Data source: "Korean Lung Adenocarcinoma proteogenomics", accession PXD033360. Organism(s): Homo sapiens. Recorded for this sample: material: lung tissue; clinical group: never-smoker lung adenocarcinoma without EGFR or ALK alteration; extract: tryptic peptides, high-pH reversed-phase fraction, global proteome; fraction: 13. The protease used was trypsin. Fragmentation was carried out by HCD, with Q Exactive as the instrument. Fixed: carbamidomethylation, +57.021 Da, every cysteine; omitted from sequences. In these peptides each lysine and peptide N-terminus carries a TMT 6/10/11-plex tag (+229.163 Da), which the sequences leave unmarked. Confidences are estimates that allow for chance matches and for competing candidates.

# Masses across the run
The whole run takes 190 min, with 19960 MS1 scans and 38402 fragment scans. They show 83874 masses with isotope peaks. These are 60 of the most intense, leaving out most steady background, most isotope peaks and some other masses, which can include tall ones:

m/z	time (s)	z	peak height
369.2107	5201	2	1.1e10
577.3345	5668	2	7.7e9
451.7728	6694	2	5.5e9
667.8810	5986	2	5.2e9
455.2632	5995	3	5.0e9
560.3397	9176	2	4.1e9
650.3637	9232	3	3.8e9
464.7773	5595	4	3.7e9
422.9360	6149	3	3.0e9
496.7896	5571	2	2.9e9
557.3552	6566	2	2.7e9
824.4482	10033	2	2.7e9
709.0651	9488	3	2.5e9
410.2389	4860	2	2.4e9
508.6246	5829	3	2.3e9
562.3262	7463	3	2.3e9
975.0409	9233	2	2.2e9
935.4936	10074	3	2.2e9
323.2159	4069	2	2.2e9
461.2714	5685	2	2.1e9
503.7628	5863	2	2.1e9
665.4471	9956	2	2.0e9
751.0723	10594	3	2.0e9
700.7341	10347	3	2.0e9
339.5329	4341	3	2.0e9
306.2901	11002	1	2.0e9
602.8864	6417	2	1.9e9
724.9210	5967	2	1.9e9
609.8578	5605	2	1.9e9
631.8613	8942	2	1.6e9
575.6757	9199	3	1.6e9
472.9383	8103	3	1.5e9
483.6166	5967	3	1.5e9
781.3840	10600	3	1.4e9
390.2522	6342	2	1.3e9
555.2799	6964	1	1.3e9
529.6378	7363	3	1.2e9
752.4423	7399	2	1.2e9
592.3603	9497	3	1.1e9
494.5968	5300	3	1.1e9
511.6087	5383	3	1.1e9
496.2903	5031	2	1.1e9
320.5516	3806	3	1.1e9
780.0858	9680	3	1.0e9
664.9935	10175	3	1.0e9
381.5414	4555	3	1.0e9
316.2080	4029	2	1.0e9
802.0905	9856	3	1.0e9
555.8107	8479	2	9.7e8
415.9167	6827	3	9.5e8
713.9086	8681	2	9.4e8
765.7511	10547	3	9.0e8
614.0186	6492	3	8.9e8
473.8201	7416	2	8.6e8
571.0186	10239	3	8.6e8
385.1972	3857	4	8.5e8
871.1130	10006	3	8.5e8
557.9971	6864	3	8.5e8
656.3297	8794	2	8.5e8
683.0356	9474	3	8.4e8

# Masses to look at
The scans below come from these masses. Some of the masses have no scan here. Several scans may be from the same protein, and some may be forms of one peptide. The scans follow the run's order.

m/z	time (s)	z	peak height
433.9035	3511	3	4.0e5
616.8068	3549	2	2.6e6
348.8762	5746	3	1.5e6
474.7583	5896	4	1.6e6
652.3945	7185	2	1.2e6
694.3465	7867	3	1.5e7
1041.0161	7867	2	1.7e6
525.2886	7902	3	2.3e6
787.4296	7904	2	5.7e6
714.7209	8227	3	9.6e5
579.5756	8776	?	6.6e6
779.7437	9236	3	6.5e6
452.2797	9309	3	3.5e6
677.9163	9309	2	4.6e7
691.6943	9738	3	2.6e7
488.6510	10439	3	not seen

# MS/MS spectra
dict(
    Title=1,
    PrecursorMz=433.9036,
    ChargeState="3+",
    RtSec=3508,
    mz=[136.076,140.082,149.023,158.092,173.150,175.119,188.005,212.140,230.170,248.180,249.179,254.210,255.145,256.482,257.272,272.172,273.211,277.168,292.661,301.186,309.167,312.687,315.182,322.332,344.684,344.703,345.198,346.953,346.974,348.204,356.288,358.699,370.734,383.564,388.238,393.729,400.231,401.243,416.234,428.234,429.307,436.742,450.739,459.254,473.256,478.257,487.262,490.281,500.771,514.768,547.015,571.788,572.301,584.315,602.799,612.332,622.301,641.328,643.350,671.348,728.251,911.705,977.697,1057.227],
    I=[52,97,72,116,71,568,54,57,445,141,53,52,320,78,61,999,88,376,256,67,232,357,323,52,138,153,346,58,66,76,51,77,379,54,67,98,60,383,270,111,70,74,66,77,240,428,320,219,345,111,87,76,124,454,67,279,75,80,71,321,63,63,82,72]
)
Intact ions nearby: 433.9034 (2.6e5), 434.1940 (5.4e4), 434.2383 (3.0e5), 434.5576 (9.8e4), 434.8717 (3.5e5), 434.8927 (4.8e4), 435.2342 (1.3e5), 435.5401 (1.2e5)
Ion assignments: y1 = 175.119, y2 = 272.172, y3 = 400.231, y4 = 487.262, y5 = 584.315, y5²⁺ = 292.661, y6 = 671.348, y9²⁺ = 478.257, b1 = 345.198, b2 = 416.234, b3 = 473.256, b4²⁺ = 315.182, b5²⁺ = 358.699, b7²⁺ = 450.739, b8²⁺ = 514.768, y1-NH3 = 158.092, y2-NH3 = 255.145, b4-NH3 = 612.332, a2 = 388.238, whole tag = 230.170
Putative IDs:
* DAGRSPSQPR - confident

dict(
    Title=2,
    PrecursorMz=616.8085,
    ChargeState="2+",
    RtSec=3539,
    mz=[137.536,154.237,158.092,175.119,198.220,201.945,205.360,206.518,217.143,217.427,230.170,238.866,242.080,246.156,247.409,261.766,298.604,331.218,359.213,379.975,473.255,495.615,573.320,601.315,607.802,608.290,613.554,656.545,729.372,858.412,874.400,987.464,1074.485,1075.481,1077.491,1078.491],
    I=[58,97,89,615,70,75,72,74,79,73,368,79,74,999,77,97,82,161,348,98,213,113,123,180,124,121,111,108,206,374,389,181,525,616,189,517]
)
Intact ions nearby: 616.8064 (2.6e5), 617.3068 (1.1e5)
Ion assignments: y1 = 175.119, y2 = 246.156, y7 = 874.400, b1 = 359.213, b2 = 473.255, b3 = 601.315, b4 = 729.372, b5 = 858.412, b6 = 987.464, y1-NH3 = 158.092, a1 = 331.218, a3 = 573.320, parent-H2O²⁺ = 607.802, parent-NH3²⁺ = 608.290, whole tag = 230.170
Putative IDs:
* ENQQEEAR - confident

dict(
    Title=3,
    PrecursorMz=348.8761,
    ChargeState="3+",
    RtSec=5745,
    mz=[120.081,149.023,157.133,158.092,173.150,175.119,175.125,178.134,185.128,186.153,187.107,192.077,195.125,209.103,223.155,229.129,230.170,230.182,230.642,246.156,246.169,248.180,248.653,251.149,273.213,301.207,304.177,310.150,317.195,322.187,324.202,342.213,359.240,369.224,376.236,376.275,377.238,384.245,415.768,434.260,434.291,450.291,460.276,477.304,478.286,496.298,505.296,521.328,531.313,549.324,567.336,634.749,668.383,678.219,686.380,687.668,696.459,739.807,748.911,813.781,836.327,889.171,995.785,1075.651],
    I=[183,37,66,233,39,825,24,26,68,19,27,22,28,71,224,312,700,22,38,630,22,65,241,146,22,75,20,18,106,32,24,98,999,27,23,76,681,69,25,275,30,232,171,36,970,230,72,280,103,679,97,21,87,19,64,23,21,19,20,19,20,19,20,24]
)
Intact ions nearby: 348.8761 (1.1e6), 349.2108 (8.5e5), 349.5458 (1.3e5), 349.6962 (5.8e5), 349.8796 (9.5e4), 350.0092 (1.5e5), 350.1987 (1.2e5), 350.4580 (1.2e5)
Ion assignments: y1 = 175.119, y2 = 246.156, y3 = 359.240, y4 = 496.298, y4²⁺ = 248.653, y5 = 567.336, y6 = 668.383, b1 = 377.238, b2 = 478.286, b3 = 549.324, b4 = 686.380, y1-NH3 = 158.092, y2-NH3 = 229.129, y3-NH3 = 342.213, b2-H2O = 460.276, b3-H2O = 531.313, a2 = 450.291, a3 = 521.328, int. IA-CO = 157.133, int. IA = 185.128, int. AH = 209.103, int. HI-CO = 223.155, int. HI = 251.149, int. TAH = 310.150, int. AHI = 322.187, imm. F = 120.081, whole tag = 230.170
Putative IDs:
* FTAHIAR - confident

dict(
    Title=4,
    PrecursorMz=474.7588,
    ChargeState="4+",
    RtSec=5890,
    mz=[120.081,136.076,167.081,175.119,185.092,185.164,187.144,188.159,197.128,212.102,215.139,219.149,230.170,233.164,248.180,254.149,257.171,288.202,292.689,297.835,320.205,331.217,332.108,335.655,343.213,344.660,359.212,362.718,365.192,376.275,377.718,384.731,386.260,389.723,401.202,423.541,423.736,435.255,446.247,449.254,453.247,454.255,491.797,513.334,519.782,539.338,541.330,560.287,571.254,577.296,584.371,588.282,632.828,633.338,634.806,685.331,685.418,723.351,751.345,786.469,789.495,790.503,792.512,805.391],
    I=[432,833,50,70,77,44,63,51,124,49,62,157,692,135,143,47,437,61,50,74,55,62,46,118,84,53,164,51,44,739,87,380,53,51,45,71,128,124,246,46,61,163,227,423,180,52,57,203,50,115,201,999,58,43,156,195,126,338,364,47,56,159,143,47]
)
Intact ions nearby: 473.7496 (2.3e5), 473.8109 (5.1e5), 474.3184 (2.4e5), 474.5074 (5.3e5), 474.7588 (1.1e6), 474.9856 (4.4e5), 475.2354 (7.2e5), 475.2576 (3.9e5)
Ion assignments: y1 = 376.275, y2 = 513.334, y2²⁺ = 257.171, y3 = 584.371, y3²⁺ = 292.689, y4 = 685.418, y4²⁺ = 343.213, y5 = 786.469, b1 = 359.212, b3 = 588.282, b4 = 751.345, y5-H2O²⁺ = 384.731, b3-NH3 = 571.254, a1 = 331.217, a2 = 446.247, a3 = 560.287, a4 = 723.351, imm. Y = 136.076, whole tag = 230.170
Putative IDs:
* EDNYVIM[+15.9949]TTAHK - fairly confident

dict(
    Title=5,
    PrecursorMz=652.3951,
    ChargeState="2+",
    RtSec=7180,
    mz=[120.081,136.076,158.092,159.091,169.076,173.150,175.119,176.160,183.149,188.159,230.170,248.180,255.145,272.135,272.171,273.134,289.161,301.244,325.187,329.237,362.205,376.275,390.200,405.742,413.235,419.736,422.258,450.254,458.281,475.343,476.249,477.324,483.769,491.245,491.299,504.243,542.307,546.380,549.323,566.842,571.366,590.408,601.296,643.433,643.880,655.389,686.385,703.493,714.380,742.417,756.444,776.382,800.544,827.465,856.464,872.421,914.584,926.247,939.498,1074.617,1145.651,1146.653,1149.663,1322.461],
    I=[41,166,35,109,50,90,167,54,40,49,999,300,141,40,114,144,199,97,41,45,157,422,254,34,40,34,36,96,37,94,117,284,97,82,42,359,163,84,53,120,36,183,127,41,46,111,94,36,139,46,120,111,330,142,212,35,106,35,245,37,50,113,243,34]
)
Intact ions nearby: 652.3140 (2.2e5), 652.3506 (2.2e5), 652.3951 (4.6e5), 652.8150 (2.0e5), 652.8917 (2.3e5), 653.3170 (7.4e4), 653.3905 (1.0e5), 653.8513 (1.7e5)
Ion assignments: y1 = 376.275, y2 = 477.324, y3 = 590.408, y4 = 703.493, y5 = 800.544, y6 = 914.584, b1 = 390.200, b2 = 504.243, b3 = 601.296, b4 = 714.380, b5 = 827.465, a1 = 362.205, a2 = 476.249, a4 = 686.385, parent-NH3²⁺ = 643.880, int. NPI = 325.187, whole tag = 230.170
Putative IDs:
* CNPIITK - confident

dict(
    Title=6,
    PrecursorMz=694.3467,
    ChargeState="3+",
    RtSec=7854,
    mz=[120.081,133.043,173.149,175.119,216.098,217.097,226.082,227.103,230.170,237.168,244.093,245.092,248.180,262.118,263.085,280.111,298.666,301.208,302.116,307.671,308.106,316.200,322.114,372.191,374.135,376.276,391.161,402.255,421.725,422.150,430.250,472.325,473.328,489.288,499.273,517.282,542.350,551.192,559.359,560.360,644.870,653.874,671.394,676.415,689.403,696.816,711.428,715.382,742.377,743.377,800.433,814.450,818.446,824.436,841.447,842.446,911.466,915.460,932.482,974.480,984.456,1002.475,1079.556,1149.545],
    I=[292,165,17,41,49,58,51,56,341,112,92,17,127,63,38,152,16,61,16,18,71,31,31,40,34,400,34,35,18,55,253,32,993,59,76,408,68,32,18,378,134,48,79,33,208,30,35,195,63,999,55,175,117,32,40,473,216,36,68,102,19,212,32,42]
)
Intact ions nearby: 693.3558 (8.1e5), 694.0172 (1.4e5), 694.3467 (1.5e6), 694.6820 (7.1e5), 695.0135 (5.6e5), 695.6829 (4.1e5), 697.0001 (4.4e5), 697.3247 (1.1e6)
Ion assignments: y1 = 376.276, y2 = 473.328, y2²⁺ = 237.168, y3 = 560.360, y4 = 689.403, y5 = 818.446, y6 = 932.482, y7 = 1079.556, b1 = 301.208, b2 = 430.250, b3 = 517.282, b5 = 743.377, b6 = 842.446, b7 = 1002.475, b8 = 1149.545, y3-H2O = 542.350, y4-H2O = 671.394, y5-H2O = 800.433, y6-NH3 = 915.460, b3-H2O = 499.273, b6-H2O = 824.436, a2 = 402.255, a3 = 489.288, a5 = 715.382, a6 = 814.450, a7 = 974.480, int. NE-CO = 216.098, int. NE-H2O = 226.082, int. PE = 227.103, int. NE = 244.093, int. FN = 262.118, int. CF-CO = 280.111, int. CF = 308.106, int. FNE = 391.161, int. CFN = 422.150, int. CFNE = 551.192, imm. F = 120.081, imm. C(cam) = 133.043, whole tag = 230.170
Putative IDs:
* AESPEVCFNEESPK - confident

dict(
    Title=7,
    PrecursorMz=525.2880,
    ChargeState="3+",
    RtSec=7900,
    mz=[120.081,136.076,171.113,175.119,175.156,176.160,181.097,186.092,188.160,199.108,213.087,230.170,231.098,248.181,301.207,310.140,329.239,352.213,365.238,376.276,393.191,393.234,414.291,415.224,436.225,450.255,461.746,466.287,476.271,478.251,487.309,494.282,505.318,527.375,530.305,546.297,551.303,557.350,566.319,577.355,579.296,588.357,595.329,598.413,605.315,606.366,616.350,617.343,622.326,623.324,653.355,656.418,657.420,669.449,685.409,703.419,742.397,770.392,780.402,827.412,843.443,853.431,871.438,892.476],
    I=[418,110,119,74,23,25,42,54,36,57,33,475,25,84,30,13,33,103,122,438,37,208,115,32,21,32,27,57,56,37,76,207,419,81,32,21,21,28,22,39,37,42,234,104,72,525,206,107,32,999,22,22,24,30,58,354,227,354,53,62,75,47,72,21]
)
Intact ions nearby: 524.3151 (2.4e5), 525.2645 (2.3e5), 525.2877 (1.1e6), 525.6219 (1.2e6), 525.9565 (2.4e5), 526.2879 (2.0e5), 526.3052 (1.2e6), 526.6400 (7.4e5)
Ion assignments: y1 = 376.276, y2 = 505.318, y3 = 606.366, y4 = 703.419, y4²⁺ = 352.213, y6²⁺ = 476.271, b1 = 393.234, b2 = 494.282, b3 = 623.324, b4 = 770.392, b5 = 871.438, y2-H2O = 487.309, y3-H2O = 588.357, y4-H2O = 685.409, b3-H2O = 605.315, b5-H2O = 853.431, a1 = 365.238, a2 = 466.287, a3 = 595.329, a4 = 742.397, a5 = 843.443, int. TP-CO = 171.113, int. TP-H2O = 181.097, int. TP = 199.108, int. TE-H2O = 213.087, int. TE = 231.098, imm. F = 120.081, imm. Y = 136.076, whole tag = 230.170
Putative IDs:
* YTEFTPTEK - confident

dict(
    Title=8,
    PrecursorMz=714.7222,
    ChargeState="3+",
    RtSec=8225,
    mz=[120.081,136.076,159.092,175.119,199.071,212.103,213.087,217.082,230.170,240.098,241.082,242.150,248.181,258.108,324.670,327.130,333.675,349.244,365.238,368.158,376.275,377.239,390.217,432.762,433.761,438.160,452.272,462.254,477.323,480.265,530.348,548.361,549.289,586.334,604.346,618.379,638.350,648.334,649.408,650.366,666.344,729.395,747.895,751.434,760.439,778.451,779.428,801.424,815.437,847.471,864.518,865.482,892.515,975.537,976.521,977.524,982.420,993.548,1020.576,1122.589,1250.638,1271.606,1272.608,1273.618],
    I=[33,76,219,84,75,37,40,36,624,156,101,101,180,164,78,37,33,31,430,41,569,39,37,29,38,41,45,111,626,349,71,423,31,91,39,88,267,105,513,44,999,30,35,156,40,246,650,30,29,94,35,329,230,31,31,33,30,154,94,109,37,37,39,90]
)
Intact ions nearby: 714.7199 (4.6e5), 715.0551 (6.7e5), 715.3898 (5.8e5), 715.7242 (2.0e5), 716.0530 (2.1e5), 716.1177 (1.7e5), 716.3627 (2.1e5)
Ion assignments: y1 = 376.275, y2 = 477.323, y3 = 548.361, y4 = 649.408, y5 = 778.451, y6 = 865.482, y7 = 993.548, y8 = 1122.589, y9 = 1250.638, b2 = 480.265, b3 = 666.344, b4 = 779.428, b5 = 892.515, b6 = 1020.576, y3-H2O = 530.348, y5-H2O = 760.439, y6-H2O = 847.471, y7-H2O = 975.537, y7-NH3 = 976.521, b2-H2O = 462.254, b3-H2O = 648.334, a1 = 365.238, a2 = 452.272, a3 = 638.350, a4 = 751.434, a5 = 864.518, int. SE-H2O = 199.071, int. SE = 217.082, int. QE-H2O = 240.098, int. LQ = 242.150, int. QE = 258.108, imm. Y = 136.076, imm. W = 159.092, whole tag = 230.170, y7-NH3 13C = 977.524
Putative IDs:
* YSWLLQEQSETATK - confident

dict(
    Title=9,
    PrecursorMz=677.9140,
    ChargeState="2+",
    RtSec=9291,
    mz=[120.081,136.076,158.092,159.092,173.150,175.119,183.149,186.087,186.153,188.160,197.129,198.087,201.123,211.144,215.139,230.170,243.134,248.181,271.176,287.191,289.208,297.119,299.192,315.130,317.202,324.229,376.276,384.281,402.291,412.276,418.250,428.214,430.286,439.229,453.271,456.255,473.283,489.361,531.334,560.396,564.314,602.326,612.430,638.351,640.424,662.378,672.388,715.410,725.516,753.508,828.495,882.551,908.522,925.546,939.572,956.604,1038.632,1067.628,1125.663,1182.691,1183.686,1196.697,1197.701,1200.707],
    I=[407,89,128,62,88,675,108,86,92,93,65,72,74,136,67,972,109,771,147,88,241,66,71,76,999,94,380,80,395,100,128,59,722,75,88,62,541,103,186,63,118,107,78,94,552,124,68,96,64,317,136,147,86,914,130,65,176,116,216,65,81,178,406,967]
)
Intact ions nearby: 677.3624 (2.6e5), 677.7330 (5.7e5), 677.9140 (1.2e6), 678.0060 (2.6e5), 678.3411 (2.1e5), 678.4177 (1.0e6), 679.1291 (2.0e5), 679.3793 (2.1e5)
Ion assignments: y1 = 175.119, y4 = 473.283, y5 = 602.326, y6 = 715.410, y7 = 828.495, y8 = 925.546, y9 = 1038.632, b1 = 317.202, b2 = 430.286, b4 = 640.424, b5 = 753.508, b6 = 882.551, b7 = 939.572, b8 = 1067.628, y1-NH3 = 158.092, y2-NH3 = 271.176, y4-NH3 = 456.255, y8-NH3 = 908.522, b2-H2O = 412.276, a1 = 289.208, a2 = 402.291, a4 = 612.430, a5 = 725.516, int. LP-CO = 183.149, int. GQ = 186.087, int. LP = 211.144, int. LE-CO = 215.139, int. LE = 243.134, int. EGQ-H2O = 297.119, int. EGQ = 315.130, int. LPL = 324.229, int. LEGQ = 428.214, int. PLLE = 453.271, int. PLLEGQ = 638.351, whole tag = 230.170
Putative IDs:
* SLPLLEGQIR - confident

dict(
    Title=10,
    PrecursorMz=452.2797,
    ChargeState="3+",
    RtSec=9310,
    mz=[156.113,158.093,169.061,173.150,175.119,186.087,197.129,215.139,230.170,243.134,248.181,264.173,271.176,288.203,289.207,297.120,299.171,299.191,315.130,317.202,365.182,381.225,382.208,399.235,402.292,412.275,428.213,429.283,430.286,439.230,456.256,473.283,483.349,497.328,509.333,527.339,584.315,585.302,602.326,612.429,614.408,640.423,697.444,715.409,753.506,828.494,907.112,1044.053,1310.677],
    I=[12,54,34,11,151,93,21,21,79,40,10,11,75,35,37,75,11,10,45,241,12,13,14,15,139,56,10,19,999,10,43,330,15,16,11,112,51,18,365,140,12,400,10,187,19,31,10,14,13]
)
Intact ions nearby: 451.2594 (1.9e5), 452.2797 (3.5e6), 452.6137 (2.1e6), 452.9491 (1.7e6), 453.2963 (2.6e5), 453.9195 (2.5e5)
Same neutral mass as scan 9, in a different charge state and at about the same time. Shared peaks include scan 9's b2, b4, b5, y1, y4, y5, y6 and y7.
Ion assignments: y1 = 175.119, y2 = 288.203, y4 = 473.283, y5 = 602.326, y6 = 715.409, y7 = 828.494, b1 = 317.202, b2 = 430.286, b3 = 527.339, b4 = 640.423, b5 = 753.506, y1-NH3 = 158.093, y2-NH3 = 271.176, y3-NH3 = 399.235, y4-NH3 = 456.256, y5-H2O = 584.315, y5-NH3 = 585.302, b2-H2O = 412.275, b3-H2O = 509.333, a1 = 289.207, a2 = 402.292, a4 = 612.429, int. GQ = 186.087, int. LE-CO = 215.139, int. LE = 243.134, int. EGQ-H2O = 297.120, int. GQI = 299.171, int. EGQ = 315.130, int. LEGQ = 428.213, whole tag = 230.170
Putative IDs:
* SLPLLEGQIR - confident

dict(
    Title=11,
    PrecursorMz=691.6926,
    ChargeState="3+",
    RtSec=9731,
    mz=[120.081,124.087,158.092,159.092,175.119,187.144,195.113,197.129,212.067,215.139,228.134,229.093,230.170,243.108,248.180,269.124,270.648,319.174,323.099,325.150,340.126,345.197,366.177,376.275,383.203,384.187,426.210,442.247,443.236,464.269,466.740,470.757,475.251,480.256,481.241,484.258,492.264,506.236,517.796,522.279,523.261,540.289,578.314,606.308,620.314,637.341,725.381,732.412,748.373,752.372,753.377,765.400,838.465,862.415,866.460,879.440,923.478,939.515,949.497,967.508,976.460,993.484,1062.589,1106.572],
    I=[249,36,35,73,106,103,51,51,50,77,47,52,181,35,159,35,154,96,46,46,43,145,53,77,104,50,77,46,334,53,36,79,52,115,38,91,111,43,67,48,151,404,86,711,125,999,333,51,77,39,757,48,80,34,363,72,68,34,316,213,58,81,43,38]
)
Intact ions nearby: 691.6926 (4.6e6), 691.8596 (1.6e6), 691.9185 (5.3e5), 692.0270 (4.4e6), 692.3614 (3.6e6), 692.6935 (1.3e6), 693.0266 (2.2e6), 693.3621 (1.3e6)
Ion assignments: y1 = 175.119, y4 = 443.236, y5 = 540.289, y5²⁺ = 270.648, y6 = 637.341, y6²⁺ = 319.174, y7 = 765.400, y7²⁺ = 383.203, y8 = 879.440, y9 = 993.484, y10 = 1106.572, b1 = 345.197, b2 = 492.264, b3 = 606.308, b4 = 753.377, b5 = 866.460, b6 = 967.508, y1-NH3 = 158.092, y4-NH3 = 426.210, y5-NH3 = 523.261, y6-NH3 = 620.314, y7-NH3 = 748.373, y8-NH3 = 862.415, y9-NH3 = 976.460, y13-H2O²⁺ = 725.381, b6-H2O = 949.497, b7-H2O = 1062.589, a2 = 464.269, a3 = 578.314, a5 = 838.465, a6 = 939.515, int. LT-CO = 187.144, int. PP = 195.113, int. LT-H2O = 197.129, int. LT = 215.139, int. LN = 228.134, int. NN = 229.093, int. NQ = 243.108, int. PGN = 269.124, int. PPGN = 366.177, imm. F = 120.081, whole tag = 230.170
Putative IDs:
* DFNFLTLNNQPPPGNR - confident

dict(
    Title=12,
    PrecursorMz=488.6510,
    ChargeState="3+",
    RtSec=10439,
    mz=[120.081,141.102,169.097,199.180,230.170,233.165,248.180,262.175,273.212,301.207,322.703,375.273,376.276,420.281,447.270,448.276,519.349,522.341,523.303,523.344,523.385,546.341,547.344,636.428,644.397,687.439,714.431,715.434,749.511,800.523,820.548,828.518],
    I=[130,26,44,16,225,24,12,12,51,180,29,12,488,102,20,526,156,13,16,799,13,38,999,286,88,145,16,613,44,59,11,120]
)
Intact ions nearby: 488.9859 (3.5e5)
Ion assignments: y1 = 376.276, y2 = 523.344, y2²⁺ = 262.175, y3 = 636.428, y4 = 749.511, y5 = 820.548, b1 = 301.207, b2 = 448.276, b3 = 547.344, b4 = 644.397, b5 = 715.434, b6 = 828.518, a1 = 273.212, a2 = 420.281, a3 = 519.349, a5 = 687.439, a6 = 800.523, int. PA-CO = 141.102, int. PA = 169.097, imm. F = 120.081, whole tag = 230.170
Putative IDs:
* AFVPAILFK - confident

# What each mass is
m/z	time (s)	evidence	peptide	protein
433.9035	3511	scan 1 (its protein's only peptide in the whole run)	DAGRSPSQPR	FNDC1 (rests on one peptide)
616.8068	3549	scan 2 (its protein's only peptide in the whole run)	ENQQEEAR	ABAT (rests on one peptide)
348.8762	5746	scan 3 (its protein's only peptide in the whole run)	FTAHIAR	ENPP3 (rests on one peptide)
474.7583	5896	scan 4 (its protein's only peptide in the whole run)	EDNYVIM[+15.9949]TTAHK	ERLEC1 (rests on one peptide)
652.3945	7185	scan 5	CNPIITK	HSPA8 (or a close relative)
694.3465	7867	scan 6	AESPEVCFNEESPK	AFM
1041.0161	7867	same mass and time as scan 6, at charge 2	AESPEVCFNEESPK	AFM
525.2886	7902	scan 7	YTEFTPTEK	B2M
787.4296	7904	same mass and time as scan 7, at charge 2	YTEFTPTEK	B2M
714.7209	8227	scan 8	YSWLLQEQSETATK	MX2
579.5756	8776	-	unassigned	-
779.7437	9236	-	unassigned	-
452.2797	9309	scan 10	SLPLLEGQIR	MX2
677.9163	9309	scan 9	SLPLLEGQIR	MX2
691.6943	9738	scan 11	DFNFLTLNNQPPPGNR	MX2
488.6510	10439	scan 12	AFVPAILFK	UPF2

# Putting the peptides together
- Scans 8, 9, 10 and 11: 3 peptides of Interferon-induced GTP-binding protein Mx2 (MX2, P20592). These scans cover residues 62-77, 385-394 and 675-688 of its 715 residues.